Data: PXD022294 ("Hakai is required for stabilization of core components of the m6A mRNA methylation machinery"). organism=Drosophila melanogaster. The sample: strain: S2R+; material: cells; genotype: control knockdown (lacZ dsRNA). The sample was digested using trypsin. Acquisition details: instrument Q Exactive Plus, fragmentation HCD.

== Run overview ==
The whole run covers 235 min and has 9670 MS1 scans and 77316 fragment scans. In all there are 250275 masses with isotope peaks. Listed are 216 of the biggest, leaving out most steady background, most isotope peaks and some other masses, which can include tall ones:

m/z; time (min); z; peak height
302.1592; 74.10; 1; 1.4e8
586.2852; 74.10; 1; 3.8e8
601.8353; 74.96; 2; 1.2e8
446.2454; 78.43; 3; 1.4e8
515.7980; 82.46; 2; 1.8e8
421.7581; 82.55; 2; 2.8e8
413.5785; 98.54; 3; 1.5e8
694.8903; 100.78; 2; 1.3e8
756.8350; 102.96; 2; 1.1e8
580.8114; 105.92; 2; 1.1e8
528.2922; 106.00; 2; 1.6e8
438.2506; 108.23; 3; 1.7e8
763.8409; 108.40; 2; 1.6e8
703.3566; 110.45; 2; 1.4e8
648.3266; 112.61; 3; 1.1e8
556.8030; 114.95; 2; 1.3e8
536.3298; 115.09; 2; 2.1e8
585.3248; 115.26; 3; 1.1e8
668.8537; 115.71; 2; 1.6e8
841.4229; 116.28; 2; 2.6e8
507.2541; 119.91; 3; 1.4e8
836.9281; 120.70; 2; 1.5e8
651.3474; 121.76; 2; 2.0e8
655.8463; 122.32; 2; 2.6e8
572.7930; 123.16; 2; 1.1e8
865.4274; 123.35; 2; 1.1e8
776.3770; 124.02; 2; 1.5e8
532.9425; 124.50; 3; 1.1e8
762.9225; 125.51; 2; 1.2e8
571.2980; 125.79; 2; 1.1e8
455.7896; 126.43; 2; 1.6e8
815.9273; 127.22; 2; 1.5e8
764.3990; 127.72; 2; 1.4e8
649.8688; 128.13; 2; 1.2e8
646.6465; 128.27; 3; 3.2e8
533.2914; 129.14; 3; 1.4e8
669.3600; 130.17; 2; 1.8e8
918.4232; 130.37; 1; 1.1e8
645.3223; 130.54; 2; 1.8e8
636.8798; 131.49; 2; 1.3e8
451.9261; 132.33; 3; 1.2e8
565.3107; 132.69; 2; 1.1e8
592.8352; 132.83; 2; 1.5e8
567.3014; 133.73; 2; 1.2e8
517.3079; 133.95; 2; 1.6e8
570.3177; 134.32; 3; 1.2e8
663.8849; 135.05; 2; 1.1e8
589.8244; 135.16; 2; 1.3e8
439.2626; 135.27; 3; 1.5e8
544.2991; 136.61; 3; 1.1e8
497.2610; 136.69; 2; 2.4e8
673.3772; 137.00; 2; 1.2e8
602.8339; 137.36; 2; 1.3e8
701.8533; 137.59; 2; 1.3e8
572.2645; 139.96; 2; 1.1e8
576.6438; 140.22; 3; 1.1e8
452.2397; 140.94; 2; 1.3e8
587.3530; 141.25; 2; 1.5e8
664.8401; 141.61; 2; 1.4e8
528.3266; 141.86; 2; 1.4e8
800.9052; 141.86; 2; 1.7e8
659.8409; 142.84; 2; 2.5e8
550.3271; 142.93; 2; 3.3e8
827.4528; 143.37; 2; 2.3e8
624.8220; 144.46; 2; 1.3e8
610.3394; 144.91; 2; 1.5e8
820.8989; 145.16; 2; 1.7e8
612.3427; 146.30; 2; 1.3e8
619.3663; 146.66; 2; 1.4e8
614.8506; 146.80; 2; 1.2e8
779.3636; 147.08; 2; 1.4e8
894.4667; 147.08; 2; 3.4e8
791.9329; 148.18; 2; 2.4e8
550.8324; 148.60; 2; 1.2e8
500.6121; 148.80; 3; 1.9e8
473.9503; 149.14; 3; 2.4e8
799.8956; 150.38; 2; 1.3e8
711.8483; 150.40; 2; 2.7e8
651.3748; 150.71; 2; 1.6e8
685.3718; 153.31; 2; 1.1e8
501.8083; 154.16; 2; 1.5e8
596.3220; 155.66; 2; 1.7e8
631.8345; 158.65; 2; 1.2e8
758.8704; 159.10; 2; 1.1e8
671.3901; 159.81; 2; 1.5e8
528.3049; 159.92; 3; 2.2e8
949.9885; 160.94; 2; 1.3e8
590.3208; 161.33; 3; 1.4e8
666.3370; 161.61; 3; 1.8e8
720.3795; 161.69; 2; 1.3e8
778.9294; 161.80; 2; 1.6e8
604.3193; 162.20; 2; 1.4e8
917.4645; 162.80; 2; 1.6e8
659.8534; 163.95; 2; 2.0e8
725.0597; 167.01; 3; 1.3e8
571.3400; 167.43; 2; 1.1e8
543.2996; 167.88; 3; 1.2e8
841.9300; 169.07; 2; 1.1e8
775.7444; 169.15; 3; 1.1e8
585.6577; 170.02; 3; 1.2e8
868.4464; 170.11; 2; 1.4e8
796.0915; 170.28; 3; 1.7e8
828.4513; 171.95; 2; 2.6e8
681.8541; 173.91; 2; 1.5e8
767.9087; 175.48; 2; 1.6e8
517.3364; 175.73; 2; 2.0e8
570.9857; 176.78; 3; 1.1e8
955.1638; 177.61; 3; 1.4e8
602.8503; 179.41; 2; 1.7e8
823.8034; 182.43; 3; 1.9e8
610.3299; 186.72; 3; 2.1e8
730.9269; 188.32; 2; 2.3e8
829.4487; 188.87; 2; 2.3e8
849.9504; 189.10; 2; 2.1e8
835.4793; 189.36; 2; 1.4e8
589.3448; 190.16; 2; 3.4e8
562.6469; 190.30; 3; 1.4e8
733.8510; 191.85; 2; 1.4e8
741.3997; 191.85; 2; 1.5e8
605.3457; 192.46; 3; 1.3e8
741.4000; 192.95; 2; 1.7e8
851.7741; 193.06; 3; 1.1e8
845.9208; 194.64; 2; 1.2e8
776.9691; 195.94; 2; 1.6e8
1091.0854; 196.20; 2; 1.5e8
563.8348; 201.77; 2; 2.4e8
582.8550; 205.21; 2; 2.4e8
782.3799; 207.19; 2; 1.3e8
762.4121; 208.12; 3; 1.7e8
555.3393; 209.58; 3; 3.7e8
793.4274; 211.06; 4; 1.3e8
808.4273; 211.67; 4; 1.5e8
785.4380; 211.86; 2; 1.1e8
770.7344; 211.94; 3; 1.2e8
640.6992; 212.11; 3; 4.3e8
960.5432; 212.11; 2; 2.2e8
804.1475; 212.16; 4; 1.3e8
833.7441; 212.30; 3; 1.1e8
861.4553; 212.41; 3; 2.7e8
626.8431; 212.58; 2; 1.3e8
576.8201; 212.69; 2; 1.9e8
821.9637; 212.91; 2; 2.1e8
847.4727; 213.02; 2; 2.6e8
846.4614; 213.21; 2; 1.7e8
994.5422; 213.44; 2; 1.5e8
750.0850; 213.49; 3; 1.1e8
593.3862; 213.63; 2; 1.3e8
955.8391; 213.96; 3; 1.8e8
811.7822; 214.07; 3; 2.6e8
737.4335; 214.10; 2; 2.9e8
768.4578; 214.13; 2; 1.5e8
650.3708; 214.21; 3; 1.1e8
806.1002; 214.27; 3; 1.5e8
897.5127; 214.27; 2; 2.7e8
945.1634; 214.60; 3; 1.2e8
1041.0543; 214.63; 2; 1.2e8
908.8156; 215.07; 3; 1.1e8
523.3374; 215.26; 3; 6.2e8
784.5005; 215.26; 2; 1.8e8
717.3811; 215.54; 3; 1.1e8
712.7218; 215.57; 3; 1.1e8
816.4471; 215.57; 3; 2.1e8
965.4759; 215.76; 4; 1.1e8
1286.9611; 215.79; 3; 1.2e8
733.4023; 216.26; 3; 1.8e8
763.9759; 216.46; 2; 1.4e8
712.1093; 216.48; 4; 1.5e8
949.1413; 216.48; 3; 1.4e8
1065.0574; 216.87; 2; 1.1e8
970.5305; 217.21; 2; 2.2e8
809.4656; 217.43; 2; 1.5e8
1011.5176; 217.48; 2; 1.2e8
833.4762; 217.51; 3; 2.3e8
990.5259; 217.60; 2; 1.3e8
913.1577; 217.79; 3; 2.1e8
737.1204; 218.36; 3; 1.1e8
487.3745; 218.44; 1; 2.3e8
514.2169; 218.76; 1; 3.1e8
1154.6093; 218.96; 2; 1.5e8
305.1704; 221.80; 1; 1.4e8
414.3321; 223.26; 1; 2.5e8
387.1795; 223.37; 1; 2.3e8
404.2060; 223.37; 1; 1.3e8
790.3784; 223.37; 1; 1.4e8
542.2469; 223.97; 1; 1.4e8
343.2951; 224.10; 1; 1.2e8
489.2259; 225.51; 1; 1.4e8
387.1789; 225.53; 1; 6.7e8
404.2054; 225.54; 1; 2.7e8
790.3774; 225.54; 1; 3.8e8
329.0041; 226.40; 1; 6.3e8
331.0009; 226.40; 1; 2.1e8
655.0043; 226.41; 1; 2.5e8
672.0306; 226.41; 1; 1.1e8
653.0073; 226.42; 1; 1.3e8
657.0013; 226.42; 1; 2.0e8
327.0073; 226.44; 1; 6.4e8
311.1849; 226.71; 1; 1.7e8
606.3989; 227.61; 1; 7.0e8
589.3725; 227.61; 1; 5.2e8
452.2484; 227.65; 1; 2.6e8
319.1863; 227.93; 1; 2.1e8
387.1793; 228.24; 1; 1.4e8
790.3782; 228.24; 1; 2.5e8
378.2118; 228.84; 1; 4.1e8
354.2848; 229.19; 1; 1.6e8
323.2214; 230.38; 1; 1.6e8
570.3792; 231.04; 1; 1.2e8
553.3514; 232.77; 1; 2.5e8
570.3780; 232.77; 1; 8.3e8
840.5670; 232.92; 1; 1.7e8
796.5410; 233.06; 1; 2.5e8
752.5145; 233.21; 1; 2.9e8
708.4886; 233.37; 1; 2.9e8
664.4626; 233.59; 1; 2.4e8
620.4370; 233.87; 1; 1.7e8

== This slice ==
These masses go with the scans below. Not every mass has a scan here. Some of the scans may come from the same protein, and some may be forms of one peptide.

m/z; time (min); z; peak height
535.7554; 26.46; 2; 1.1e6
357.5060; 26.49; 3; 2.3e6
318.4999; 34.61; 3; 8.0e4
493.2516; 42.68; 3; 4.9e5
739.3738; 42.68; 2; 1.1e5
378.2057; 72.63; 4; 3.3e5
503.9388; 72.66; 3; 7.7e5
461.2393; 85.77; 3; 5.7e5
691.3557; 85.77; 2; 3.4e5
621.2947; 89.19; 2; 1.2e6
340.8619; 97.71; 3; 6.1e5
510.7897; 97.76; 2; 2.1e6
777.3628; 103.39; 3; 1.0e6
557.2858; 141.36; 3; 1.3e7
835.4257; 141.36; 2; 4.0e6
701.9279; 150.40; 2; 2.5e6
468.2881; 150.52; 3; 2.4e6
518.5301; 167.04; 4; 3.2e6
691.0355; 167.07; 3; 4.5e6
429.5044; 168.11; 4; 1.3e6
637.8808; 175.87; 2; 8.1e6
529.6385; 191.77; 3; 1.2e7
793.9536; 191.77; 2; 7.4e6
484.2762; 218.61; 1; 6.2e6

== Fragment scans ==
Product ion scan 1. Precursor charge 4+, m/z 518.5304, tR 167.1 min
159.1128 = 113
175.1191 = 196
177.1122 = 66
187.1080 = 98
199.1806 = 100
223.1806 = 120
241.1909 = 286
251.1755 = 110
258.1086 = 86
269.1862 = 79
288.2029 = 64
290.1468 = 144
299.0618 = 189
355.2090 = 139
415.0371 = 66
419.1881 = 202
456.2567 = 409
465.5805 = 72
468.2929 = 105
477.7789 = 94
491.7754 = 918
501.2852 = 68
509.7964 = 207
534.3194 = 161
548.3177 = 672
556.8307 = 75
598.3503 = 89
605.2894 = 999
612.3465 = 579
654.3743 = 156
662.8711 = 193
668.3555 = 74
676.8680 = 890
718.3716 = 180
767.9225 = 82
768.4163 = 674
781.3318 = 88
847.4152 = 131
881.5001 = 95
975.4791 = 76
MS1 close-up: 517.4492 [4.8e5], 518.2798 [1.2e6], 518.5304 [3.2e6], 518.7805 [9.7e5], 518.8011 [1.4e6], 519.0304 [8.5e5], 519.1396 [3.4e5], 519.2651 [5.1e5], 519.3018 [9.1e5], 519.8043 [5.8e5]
Sequences that fit:
1) RRDELIQALQEISVEDR via the M+1 peak, probability 99%
From: Structural maintenance of chromosomes protein (SMC3, Q24098)
Identified fragments:
- 175.1191: y1
- 290.1468: y2
- 419.1881: y3
- 605.2894: y5
- 718.3716: y6
- 847.4152: y7
- 975.4791: y8
- 456.2567: b7(2+)
- 491.7754: b8(2+)
- 548.3177: b9(2+)
- 612.3465: b10(2+)
- 676.8680: b11(2+)
- 668.3555: b11-NH3(2+)
- 767.9225: b13-H2O(2+)
- 768.4163: b13-NH3(2+)
- 159.1128: int SV-CO
- 187.1080: int SV
- 258.1086: int QE

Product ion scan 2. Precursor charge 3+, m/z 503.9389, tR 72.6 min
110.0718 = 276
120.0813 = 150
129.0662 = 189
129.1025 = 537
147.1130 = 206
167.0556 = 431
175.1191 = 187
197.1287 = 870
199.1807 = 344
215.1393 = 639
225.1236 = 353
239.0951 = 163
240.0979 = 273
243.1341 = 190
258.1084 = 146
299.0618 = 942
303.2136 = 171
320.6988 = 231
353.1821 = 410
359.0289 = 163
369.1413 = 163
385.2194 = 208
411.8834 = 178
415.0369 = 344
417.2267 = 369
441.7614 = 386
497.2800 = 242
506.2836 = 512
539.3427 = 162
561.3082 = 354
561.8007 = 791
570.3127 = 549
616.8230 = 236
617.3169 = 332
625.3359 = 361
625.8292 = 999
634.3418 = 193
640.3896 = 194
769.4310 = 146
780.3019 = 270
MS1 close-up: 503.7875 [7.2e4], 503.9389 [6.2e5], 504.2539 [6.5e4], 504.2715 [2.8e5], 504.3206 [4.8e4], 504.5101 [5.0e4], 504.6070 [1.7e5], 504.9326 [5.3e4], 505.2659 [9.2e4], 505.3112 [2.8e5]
Sequences that fit:
1) ELQQELETHVRK, probability 99%
From: Structural maintenance of chromosomes protein (SMC3, Q24098)
Identified fragments:
- 147.1130: y1
- 303.2136: y2
- 539.3427: y4
- 640.3896: y5
- 320.6988: y5(2+)
- 769.4310: y6
- 385.2194: y6(2+)
- 441.7614: y7(2+)
- 506.2836: y8(2+)
- 570.3127: y9(2+)
- 634.3418: y10(2+)
- 243.1341: b2
- 129.1025: y1-H2O
- 497.2800: y8-H2O(2+)
- 561.3082: y9-H2O(2+)
- 561.8007: y9-NH3(2+)
- 625.3359: y10-H2O(2+)
- 625.8292: y10-NH3(2+)
- 225.1236: b2-H2O
- 353.1821: b3-H2O
- 215.1393: a2
- 240.0979: int QE-H2O
- 258.1084: int QE
- 110.0718: immonium H

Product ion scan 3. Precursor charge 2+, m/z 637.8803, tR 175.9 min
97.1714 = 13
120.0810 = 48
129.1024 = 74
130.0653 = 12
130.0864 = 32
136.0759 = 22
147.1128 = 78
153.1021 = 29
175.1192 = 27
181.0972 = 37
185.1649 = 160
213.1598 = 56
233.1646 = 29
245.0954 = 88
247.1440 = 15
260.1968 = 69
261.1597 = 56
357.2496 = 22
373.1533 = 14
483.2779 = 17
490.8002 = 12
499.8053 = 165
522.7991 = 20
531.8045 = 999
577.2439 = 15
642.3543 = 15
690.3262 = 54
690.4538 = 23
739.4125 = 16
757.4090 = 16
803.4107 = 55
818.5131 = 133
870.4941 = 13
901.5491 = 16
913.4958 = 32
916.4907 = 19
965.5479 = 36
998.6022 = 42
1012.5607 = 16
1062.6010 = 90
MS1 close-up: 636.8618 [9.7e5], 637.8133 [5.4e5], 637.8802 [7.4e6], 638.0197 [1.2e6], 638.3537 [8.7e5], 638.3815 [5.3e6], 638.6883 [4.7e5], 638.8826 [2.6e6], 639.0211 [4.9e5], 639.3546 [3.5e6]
Sequences that fit:
1) LVPM(+15.99)GAGFLILK, probability 99%
From: Structural maintenance of chromosomes protein (SMC3, Q24098)
Identified fragments:
- 147.1128: y1
- 260.1968: y2
- 690.4538: y6
- 818.5131: y8
- 965.5479: y9
- 483.2779: y9(2+)
- 1062.6010: y10
- 531.8045: y10(2+)
- 213.1598: b2
- 129.1024: y1-H2O
- 130.0864: y1-NH3
- 901.5491: y9-CH4SO
- 998.6022: y10-CH4SO
- 499.8053: y10-CH4SO(2+)
- 185.1649: a2
- 233.1646: int FL-CO
- 245.0954: int PM(+15.99)
- 261.1597: int FL
- 373.1533: int PM(+15.99)GA
- 577.2439: int PM(+15.99)GAGF
- 120.0810: immonium F

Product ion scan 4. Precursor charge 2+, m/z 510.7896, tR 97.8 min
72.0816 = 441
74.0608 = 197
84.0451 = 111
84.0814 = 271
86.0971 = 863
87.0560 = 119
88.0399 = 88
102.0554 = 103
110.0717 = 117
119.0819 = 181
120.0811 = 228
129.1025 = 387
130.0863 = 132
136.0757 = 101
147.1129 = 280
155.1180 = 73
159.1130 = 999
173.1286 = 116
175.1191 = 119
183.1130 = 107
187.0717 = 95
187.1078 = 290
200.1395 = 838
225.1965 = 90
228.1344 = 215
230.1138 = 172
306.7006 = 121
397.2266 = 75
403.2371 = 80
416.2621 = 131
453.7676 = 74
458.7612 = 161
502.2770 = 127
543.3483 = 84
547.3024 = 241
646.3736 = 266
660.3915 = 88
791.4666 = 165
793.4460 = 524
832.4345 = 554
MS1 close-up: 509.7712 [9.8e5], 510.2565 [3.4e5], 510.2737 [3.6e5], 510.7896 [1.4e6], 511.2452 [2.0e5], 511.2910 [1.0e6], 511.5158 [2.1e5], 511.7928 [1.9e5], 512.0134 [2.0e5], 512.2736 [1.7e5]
Sequences that fit:
1) NIFKELEK, probability 99%
From: Structural maintenance of chromosomes protein (SMC3, Q24098)
Identified fragments:
- 147.1129: y1
- 646.3736: y5
- 793.4460: y6
- 397.2266: y6(2+)
- 453.7676: y7(2+)
- 228.1344: b2
- 129.1025: y1-H2O
- 130.0863: y1-NH3
- 87.0560: a1
- 200.1395: a2
- 502.2770: prec-NH3(2+)
- 84.0451: immonium E-H2O
- 84.0814: immonium K-NH3
- 86.0971: immonium L/I
- 102.0554: immonium E
- 120.0811: immonium F

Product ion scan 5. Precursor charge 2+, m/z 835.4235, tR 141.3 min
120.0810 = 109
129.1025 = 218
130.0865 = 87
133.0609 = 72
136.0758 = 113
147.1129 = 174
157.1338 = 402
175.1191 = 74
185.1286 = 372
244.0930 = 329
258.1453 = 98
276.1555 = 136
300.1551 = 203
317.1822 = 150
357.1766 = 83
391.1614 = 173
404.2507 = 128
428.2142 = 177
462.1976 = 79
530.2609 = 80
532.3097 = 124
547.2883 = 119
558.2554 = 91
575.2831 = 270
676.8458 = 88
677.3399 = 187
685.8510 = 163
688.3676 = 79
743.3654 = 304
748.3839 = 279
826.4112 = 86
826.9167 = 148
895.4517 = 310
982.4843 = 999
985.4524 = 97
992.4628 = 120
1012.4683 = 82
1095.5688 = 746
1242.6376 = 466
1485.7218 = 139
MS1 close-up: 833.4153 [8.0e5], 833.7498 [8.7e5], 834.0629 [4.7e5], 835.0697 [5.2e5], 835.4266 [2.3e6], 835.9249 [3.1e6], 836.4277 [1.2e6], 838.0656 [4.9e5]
Sequences that fit:
1) ALDQFLSFSEQKEK, probability 99%
From: Structural maintenance of chromosomes protein (SMC3, Q24098)
Identified fragments:
- 147.1129: y1
- 276.1555: y2
- 404.2507: y3
- 532.3097: y4
- 748.3839: y6
- 895.4517: y7
- 982.4843: y8
- 1095.5688: y9
- 1242.6376: y10
- 685.8510: y11(2+)
- 1485.7218: y12
- 743.3654: y12(2+)
- 185.1286: b2
- 300.1551: b3
- 428.2142: b4
- 575.2831: b5
- 688.3676: b6
- 129.1025: y1-H2O
- 130.0865: y1-NH3
- 258.1453: y2-H2O
- 676.8458: y11-H2O(2+)
- 677.3399: y11-NH3(2+)
- 558.2554: b5-NH3
- 157.1338: a2
- 547.2883: a5
- 826.9167: prec-NH3(2+)
- 244.0930: int DQ
- 357.1766: int LDQ
- 391.1614: int DQF
- 120.0810: immonium F

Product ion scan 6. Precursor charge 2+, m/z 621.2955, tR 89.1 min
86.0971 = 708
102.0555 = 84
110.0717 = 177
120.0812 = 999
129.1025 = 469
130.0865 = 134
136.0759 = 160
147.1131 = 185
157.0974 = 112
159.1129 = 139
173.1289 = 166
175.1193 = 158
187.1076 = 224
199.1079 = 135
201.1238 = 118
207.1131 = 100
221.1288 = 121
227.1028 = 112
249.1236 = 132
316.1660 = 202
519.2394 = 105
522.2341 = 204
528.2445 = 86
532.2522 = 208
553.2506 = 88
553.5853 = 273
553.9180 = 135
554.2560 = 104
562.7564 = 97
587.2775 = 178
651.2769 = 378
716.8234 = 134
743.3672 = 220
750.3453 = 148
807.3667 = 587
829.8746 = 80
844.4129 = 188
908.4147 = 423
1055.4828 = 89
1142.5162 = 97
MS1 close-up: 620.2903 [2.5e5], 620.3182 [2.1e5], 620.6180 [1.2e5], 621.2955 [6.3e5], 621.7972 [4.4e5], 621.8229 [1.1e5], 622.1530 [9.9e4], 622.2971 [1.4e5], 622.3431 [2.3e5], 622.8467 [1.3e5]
Sequences that fit:
1) VSFTGVEAEM(+15.99)R, probability 99%
From: Structural maintenance of chromosomes protein (SMC3, Q24098)
Identified fragments:
- 175.1193: y1
- 522.2341: y4
- 651.2769: y5
- 750.3453: y6
- 807.3667: y7
- 908.4147: y8
- 1055.4828: y9
- 528.2445: y9(2+)
- 1142.5162: y10
- 187.1076: b2
- 587.2775: y5-CH4SO
- 743.3672: y7-CH4SO
- 844.4129: y8-CH4SO
- 519.2394: y9-H2O(2+)
- 562.7564: y10-H2O(2+)
- 316.1660: b3-H2O
- 159.1129: a2
- 129.1025: int GV-CO
- 157.0974: int GV
- 221.1288: int FT-CO
- 249.1236: int FT
- 102.0555: immonium E
- 120.0812: immonium F

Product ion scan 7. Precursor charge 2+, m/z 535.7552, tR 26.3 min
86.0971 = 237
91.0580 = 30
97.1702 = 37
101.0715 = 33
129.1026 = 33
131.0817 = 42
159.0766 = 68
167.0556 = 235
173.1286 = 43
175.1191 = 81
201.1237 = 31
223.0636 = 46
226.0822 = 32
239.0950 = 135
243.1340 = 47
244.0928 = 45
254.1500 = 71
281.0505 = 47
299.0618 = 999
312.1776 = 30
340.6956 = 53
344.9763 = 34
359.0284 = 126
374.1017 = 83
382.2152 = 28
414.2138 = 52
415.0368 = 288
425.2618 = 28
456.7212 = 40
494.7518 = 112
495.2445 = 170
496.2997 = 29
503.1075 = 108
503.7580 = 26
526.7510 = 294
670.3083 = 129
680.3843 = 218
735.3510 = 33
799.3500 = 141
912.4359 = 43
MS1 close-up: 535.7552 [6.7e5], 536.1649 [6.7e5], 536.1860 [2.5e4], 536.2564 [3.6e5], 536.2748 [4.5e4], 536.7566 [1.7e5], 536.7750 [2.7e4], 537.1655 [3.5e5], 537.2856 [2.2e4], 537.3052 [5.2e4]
Sequences that fit:
1) QDM(+15.99)PSALHR, probability 90%
From: Vinculin (Vinc, O46037)
Identified fragments:
- 175.1191: y1
- 312.1776: y2
- 425.2618: y3
- 496.2997: y4
- 680.3843: y6
- 340.6956: y6(2+)
- 414.2138: y7(2+)
- 244.0928: b2
- 382.2152: y7-CH4SO(2+)
- 226.0822: b2-H2O
- 374.1017: b3-NH3
- 101.0715: a1
- 503.7580: prec-CH4SO(2+)
- 526.7510: prec-H2O(2+)
- 86.0971: immonium L/I

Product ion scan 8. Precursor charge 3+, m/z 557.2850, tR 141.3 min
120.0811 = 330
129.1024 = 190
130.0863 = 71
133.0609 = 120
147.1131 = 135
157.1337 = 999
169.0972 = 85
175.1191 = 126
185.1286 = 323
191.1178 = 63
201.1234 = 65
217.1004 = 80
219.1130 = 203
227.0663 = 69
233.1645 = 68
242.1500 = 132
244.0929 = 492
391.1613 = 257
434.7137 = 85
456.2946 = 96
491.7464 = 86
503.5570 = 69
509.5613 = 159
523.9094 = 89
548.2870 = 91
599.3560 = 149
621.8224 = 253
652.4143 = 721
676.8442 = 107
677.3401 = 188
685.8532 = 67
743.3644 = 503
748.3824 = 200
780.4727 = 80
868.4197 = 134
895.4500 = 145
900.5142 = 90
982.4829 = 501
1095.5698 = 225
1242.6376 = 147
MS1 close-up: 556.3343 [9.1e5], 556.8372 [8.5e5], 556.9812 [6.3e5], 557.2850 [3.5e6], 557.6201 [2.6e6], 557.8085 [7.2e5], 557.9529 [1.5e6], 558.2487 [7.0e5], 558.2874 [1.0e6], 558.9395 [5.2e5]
Same neutral mass as scan 5, in a different charge state and at about the same time. Recurring here: that scan's y1, y6, y7, y8, y9, y10, y11(2+) and y12(2+).
Sequences that fit:
1) ALDQFLSFSEQKEK, probability 99%
From: Structural maintenance of chromosomes protein (SMC3, Q24098)
Identified fragments:
- 147.1131: y1
- 748.3824: y6
- 895.4500: y7
- 982.4829: y8
- 491.7464: y8(2+)
- 1095.5698: y9
- 548.2870: y9(2+)
- 1242.6376: y10
- 621.8224: y10(2+)
- 685.8532: y11(2+)
- 743.3644: y12(2+)
- 185.1286: b2
- 129.1024: y1-H2O
- 130.0863: y1-NH3
- 676.8442: y11-H2O(2+)
- 677.3401: y11-NH3(2+)
- 157.1337: a2
- 201.1234: int LS
- 244.0929: int DQ
- 391.1613: int DQF
- 120.0811: immonium F

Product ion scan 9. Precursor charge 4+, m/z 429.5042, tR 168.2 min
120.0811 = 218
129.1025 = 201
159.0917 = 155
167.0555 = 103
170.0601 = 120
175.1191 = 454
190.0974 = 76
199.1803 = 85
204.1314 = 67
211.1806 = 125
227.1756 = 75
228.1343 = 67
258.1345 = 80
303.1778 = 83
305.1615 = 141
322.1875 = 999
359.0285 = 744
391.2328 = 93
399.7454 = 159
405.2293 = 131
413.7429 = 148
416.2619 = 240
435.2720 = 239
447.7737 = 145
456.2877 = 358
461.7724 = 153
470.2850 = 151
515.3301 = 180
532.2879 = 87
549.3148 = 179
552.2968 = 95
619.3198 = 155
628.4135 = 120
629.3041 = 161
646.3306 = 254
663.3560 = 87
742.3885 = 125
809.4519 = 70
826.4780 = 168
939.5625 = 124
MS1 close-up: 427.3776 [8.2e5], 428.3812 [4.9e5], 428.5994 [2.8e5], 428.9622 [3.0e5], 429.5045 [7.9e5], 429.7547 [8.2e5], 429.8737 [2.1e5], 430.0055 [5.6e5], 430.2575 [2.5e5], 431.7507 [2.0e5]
Sequences that fit:
1) KNKLDNLLINNLFR, probability 99%
From: Structural maintenance of chromosomes protein (SMC3, Q24098)
Identified fragments:
- 175.1191: y1
- 322.1875: y2
- 435.2720: y3
- 549.3148: y4
- 663.3560: y5
- 826.4780: b7
- 413.7429: b7(2+)
- 939.5625: b8
- 470.2850: b8(2+)
- 305.1615: y2-NH3
- 532.2879: y4-NH3
- 646.3306: y5-NH3
- 809.4519: b7-NH3
- 405.2293: b7-NH3(2+)
- 461.7724: b8-NH3(2+)
- 199.1803: int LL-CO
- 227.1756: int LL
- 228.1343: int NL
- 120.0811: immonium F

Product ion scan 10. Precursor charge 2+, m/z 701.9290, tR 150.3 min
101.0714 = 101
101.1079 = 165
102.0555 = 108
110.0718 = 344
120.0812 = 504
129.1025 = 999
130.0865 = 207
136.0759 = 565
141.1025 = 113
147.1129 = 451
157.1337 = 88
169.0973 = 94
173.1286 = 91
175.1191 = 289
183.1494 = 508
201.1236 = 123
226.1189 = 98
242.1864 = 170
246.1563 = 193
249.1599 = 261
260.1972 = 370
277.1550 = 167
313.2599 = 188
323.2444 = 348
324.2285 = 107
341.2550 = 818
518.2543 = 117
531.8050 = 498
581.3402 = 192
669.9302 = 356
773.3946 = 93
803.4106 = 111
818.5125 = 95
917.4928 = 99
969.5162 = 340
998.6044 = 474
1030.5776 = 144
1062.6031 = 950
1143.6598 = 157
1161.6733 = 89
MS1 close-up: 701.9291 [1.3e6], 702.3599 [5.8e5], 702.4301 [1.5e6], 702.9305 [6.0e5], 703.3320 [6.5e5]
Against scan 3, this peptide measures about 128.10 Da heavier. The peaks in common include scan 3's y1, y2, y8, y10 and y10(2+). Moved by the same mass: that scan's b2 to 341.2550 (b3 here).
Sequences that fit:
1) KLVPM(+15.99)GAGFLILK, probability 99%
From: Structural maintenance of chromosomes protein (SMC3, Q24098)
Identified fragments:
- 147.1129: y1
- 260.1972: y2
- 818.5125: y8
- 1062.6031: y10
- 531.8050: y10(2+)
- 1161.6733: y11
- 581.3402: y11(2+)
- 242.1864: b2
- 341.2550: b3
- 917.4928: b9
- 1030.5776: b10
- 1143.6598: b11
- 129.1025: y1-H2O
- 130.0865: y1-NH3
- 998.6044: y10-CH4SO
- 323.2444: b3-H2O
- 324.2285: b3-NH3
- 101.1079: a1
- 313.2599: a3
- 669.9302: prec-CH4SO(2+)
- 120.0812: immonium F

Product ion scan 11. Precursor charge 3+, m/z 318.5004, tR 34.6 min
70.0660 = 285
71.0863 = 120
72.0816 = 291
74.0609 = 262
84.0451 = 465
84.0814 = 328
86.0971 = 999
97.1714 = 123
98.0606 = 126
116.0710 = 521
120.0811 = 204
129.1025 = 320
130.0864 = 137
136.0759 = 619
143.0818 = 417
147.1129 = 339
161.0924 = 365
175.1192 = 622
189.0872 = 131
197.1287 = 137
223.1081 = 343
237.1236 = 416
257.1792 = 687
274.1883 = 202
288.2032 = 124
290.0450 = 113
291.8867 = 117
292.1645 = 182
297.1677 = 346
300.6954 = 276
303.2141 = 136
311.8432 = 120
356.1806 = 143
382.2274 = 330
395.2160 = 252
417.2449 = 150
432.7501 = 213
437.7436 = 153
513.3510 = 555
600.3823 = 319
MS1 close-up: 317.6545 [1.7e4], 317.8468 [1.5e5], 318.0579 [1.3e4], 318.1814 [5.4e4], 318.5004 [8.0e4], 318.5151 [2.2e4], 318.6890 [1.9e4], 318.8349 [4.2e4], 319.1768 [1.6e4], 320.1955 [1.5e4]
Sequences that fit: unidentified

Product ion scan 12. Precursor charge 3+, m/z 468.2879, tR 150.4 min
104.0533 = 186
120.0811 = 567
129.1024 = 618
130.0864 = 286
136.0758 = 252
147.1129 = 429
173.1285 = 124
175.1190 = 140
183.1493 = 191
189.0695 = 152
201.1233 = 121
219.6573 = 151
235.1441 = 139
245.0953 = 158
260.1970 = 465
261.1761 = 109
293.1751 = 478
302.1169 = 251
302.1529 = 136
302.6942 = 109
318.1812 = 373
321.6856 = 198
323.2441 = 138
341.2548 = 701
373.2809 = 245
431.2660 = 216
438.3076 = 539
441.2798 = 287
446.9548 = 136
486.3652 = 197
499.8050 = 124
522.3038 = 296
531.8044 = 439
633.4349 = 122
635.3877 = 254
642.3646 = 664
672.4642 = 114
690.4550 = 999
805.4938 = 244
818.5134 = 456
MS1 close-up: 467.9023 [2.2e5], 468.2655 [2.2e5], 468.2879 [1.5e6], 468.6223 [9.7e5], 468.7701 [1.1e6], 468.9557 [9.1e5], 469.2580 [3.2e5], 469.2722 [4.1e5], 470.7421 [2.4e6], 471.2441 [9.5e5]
Same neutral mass as scan 10, at another charge and at about the same time. The peaks in common include scan 10's b3, y1, y2, y8 and y10(2+).
Sequences that fit:
1) KLVPM(+15.99)GAGFLILK, probability 99%
From: Structural maintenance of chromosomes protein (SMC3, Q24098)
Identified fragments:
- 147.1129: y1
- 260.1970: y2
- 373.2809: y3
- 486.3652: y4
- 633.4349: y5
- 690.4550: y6
- 818.5134: y8
- 531.8044: y10(2+)
- 341.2548: b3
- 438.3076: b4
- 219.6573: b4(2+)
- 293.1751: b5(2+)
- 642.3646: b6
- 321.6856: b6(2+)
- 129.1024: y1-H2O
- 130.0864: y1-NH3
- 499.8050: y10-CH4SO(2+)
- 323.2441: b3-H2O
- 446.9548: prec-CH4SO(3+)
- 245.0953: int PM(+15.99)
- 302.1169: int PM(+15.99)G
- 318.1812: int GFL
- 431.2660: int GFLI
- 104.0533: immonium M
- 120.0811: immonium F

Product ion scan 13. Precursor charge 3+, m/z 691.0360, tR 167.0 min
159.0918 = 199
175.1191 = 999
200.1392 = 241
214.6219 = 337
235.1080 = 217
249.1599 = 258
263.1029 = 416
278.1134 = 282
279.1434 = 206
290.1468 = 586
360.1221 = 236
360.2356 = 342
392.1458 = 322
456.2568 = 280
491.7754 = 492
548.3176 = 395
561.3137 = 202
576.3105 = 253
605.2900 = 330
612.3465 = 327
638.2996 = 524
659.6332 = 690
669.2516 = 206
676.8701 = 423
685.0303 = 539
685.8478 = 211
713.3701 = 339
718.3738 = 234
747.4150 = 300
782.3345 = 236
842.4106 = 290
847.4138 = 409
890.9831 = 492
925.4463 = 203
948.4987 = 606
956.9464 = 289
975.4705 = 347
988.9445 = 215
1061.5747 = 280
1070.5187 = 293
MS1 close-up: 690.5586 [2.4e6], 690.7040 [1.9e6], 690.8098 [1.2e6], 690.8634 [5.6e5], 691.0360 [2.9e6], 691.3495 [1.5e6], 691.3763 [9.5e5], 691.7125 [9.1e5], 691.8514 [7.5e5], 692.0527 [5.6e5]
Sequences that fit:
1) RRDELIQALQEISVEDR via the M+1 peak, probability 99%
From: Structural maintenance of chromosomes protein (SMC3, Q24098)
Identified fragments:
- 175.1191: y1
- 290.1468: y2
- 605.2900: y5
- 718.3738: y6
- 847.4138: y7
- 975.4705: y8
- 214.6219: b3(2+)
- 279.1434: b4(2+)
- 456.2568: b7(2+)
- 491.7754: b8(2+)
- 548.3176: b9(2+)
- 612.3465: b10(2+)
- 676.8701: b11(2+)
- 890.9831: b15(2+)
- 948.4987: b16(2+)
- 685.0303: prec-NH3(3+)

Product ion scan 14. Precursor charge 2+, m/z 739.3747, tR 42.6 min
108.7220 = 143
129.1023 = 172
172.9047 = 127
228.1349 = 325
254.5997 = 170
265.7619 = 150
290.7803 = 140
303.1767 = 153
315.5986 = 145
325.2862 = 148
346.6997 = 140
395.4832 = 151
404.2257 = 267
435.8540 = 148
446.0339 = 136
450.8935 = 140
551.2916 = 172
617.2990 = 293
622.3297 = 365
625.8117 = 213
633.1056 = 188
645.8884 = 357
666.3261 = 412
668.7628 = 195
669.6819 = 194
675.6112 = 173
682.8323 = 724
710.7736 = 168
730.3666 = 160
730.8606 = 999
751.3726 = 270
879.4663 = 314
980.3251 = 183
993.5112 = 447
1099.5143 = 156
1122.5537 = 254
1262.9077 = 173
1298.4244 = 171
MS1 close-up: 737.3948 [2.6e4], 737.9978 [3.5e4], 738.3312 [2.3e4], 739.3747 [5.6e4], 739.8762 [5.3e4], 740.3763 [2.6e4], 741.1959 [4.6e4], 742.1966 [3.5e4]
Sequences that fit:
1) LNQENKEAFTQR, probability 99%
From: Structural maintenance of chromosomes protein (SMC3, Q24098)
Identified fragments:
- 303.1767: y2
- 404.2257: y3
- 551.2916: y4
- 622.3297: y5
- 751.3726: y6
- 879.4663: y7
- 993.5112: y8
- 1122.5537: y9
- 625.8117: y10(2+)
- 682.8323: y11(2+)
- 228.1349: b2
- 617.2990: y10-NH3(2+)
- 730.3666: prec-H2O(2+)
- 730.8606: prec-NH3(2+)

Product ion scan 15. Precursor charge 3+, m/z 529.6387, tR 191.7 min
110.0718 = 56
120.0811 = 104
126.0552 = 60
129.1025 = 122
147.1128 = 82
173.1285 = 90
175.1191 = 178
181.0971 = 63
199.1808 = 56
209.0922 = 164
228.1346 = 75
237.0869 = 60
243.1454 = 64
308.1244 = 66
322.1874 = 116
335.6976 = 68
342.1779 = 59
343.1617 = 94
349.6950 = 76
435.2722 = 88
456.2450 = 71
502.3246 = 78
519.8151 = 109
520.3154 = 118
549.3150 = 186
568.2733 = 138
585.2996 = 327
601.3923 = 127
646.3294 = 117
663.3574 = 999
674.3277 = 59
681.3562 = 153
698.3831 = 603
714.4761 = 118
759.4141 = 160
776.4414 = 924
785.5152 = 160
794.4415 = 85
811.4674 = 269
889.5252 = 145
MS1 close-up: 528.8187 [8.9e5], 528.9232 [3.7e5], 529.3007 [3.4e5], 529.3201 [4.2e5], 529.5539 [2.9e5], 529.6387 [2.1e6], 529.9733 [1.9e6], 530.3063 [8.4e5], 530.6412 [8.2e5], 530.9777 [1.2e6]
Relative to scan 9, the neutral mass is about 128.09 Da lighter. The peaks in common include that scan's y1, y2, y3, y4 and y5. Moved by the same mass, divided by the ion's charge: scan 9's b7 to 698.3831 (b6 here), b7(2+) to 349.6950 (b6(2+) here), b8 to 811.4674 (b7 here).
Sequences that fit:
1) NKLDNLLINNLFR, probability 99%
From: Structural maintenance of chromosomes protein (SMC3, Q24098)
Identified fragments:
- 175.1191: y1
- 322.1874: y2
- 435.2722: y3
- 549.3150: y4
- 663.3574: y5
- 776.4414: y6
- 889.5252: y7
- 243.1454: b2
- 585.2996: b5
- 698.3831: b6
- 349.6950: b6(2+)
- 811.4674: b7
- 646.3294: y5-NH3
- 759.4141: y6-NH3
- 568.2733: b5-NH3
- 681.3562: b6-NH3
- 794.4415: b7-NH3
- 228.1346: int NL
- 342.1779: int INN
- 343.1617: int LDN
- 456.2450: int LDNL
- 120.0811: immonium F

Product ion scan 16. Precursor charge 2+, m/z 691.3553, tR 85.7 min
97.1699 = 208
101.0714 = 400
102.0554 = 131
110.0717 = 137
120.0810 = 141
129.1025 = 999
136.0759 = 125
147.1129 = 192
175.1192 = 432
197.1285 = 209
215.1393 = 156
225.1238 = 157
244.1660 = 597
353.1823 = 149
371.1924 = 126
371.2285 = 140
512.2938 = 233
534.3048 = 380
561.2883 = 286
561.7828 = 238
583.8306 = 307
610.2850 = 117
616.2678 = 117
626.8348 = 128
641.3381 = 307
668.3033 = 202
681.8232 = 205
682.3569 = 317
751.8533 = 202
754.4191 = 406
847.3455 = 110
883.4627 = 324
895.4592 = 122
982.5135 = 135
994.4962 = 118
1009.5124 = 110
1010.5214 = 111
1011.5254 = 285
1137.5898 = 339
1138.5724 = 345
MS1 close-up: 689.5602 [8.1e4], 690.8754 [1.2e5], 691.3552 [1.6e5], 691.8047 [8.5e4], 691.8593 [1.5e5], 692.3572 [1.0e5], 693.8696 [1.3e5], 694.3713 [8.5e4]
Compared with scan 2, this peptide measures about 128.10 Da lighter. Moved by the same mass: scan 2's y2 to 175.1192 (y1 here), y5 to 512.2938 (y4 here), y6 to 641.3381 (y5 here).
Sequences that fit:
1) ELQQELETHVR, probability 99%
From: Structural maintenance of chromosomes protein (SMC3, Q24098)
Identified fragments:
- 175.1192: y1
- 512.2938: y4
- 641.3381: y5
- 754.4191: y6
- 883.4627: y7
- 1011.5254: y8
- 626.8348: y10(2+)
- 371.1924: b3
- 994.4962: y8-NH3
- 561.2883: y9-H2O(2+)
- 561.7828: y9-NH3(2+)
- 225.1238: b2-H2O
- 353.1823: b3-H2O
- 610.2850: b5-H2O
- 102.0554: a1
- 215.1393: a2
- 682.3569: prec-H2O(2+)
- 101.0714: immonium Q
- 110.0717: immonium H

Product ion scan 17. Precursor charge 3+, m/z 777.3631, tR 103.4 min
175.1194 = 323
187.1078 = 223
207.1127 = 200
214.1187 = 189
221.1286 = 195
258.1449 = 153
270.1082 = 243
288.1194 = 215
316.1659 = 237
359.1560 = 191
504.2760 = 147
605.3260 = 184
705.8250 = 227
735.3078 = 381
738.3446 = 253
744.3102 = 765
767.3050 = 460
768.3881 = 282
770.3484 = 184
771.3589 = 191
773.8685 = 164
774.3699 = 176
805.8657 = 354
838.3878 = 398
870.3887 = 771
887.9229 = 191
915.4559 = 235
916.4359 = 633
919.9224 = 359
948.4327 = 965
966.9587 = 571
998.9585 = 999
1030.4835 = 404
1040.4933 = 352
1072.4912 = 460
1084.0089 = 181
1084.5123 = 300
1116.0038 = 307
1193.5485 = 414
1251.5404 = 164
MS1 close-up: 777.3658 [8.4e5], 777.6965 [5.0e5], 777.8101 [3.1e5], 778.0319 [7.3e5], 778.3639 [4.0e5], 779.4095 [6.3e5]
Sequences that fit:
1) VSFTGVEAEM(+15.99)REM(+15.99)NQLSGGQK, probability 90%
From: Structural maintenance of chromosomes protein (SMC3, Q24098)
Identified fragments:
- 705.8250: y12(2+)
- 770.3484: y13(2+)
- 805.8657: y14(2+)
- 870.3887: y15(2+)
- 919.9224: y16(2+)
- 948.4327: y17(2+)
- 998.9585: y18(2+)
- 1072.4912: y19(2+)
- 1116.0038: y20(2+)
- 187.1078: b2
- 258.1449: y2-NH3
- 738.3446: y13-CH4SO(2+)
- 773.8685: y14-CH4SO(2+)
- 838.3878: y15-CH4SO(2+)
- 887.9229: y16-CH4SO(2+)
- 916.4359: y17-CH4SO(2+)
- 966.9587: y18-CH4SO(2+)
- 1040.4933: y19-CH4SO(2+)
- 1084.0089: y20-CH4SO(2+)
- 316.1659: b3-H2O
- 771.3589: prec-H2O(3+)
- 774.3699: y14-CH4SO(2+) iso1
- 1084.5123: y20-CH4SO(2+) iso1

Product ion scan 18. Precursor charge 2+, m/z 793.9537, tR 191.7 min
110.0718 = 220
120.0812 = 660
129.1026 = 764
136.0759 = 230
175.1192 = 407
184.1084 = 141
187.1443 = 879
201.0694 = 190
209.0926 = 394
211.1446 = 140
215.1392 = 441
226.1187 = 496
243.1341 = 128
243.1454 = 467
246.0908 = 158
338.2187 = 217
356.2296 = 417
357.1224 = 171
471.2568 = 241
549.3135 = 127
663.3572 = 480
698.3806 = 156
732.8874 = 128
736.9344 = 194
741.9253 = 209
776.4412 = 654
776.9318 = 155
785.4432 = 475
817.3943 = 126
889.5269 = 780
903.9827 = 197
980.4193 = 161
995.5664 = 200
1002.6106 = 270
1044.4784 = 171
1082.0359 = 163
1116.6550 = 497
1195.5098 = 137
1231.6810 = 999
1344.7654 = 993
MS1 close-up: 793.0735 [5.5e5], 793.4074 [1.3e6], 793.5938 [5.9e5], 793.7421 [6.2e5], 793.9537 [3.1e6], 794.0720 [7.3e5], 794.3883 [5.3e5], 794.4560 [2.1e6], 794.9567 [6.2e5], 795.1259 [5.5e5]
Same neutral mass as scan 15, at another charge and at about the same time. Recurring here: that scan's b2, b6, y1, y4, y5, y6 and y7.
Sequences that fit:
1) NKLDNLLINNLFR, probability 99%
From: Structural maintenance of chromosomes protein (SMC3, Q24098)
Identified fragments:
- 175.1192: y1
- 549.3135: y4
- 663.3572: y5
- 776.4412: y6
- 889.5269: y7
- 1002.6106: y8
- 1116.6550: y9
- 1231.6810: y10
- 1344.7654: y11
- 736.9344: y12(2+)
- 243.1454: b2
- 356.2296: b3
- 471.2568: b4
- 698.3806: b6
- 226.1187: b2-NH3
- 338.2187: b3-H2O
- 785.4432: prec-NH3(2+)
- 120.0812: immonium F

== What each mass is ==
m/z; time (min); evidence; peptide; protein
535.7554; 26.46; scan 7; QDM(+15.99)PSALHR; Vinc
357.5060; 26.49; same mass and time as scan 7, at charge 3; QDM(+15.99)PSALHR; Vinc
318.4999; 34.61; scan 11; not assigned; -
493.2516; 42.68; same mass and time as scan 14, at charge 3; LNQENKEAFTQR; SMC3
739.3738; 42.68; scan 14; LNQENKEAFTQR; SMC3
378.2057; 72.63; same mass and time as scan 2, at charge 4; ELQQELETHVRK; SMC3
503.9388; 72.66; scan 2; ELQQELETHVRK; SMC3
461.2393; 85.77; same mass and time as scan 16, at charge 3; ELQQELETHVR; SMC3
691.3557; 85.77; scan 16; ELQQELETHVR; SMC3
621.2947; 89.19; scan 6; VSFTGVEAEM(+15.99)R; SMC3
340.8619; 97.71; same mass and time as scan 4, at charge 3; NIFKELEK; SMC3
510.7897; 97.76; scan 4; NIFKELEK; SMC3
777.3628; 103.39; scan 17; VSFTGVEAEM(+15.99)REM(+15.99)NQLSGGQK; SMC3
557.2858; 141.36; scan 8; ALDQFLSFSEQKEK; SMC3
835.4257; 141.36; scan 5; ALDQFLSFSEQKEK; SMC3
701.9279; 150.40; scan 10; KLVPM(+15.99)GAGFLILK; SMC3
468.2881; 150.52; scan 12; KLVPM(+15.99)GAGFLILK; SMC3
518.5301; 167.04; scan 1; RRDELIQALQEISVEDR via the M+1 peak; SMC3
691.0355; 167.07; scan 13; RRDELIQALQEISVEDR via the M+1 peak; SMC3
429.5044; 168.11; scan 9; KNKLDNLLINNLFR; SMC3
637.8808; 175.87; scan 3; LVPM(+15.99)GAGFLILK; SMC3
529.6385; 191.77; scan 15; NKLDNLLINNLFR; SMC3
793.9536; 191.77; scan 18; NKLDNLLINNLFR; SMC3
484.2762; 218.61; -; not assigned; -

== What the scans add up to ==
- Scans 1, 2, 3, 4, 5, 6, 8, 9, 10, 12, 13, 14, 15, 16, 17 and 18: 12 peptides of Structural maintenance of chromosomes protein (SMC3, Q24098). These scans cover residues 838-849, 856-886, 927-938, 994-1001, 1016-1029, 1076-1088 and 1114-1134 of its 1231 residues.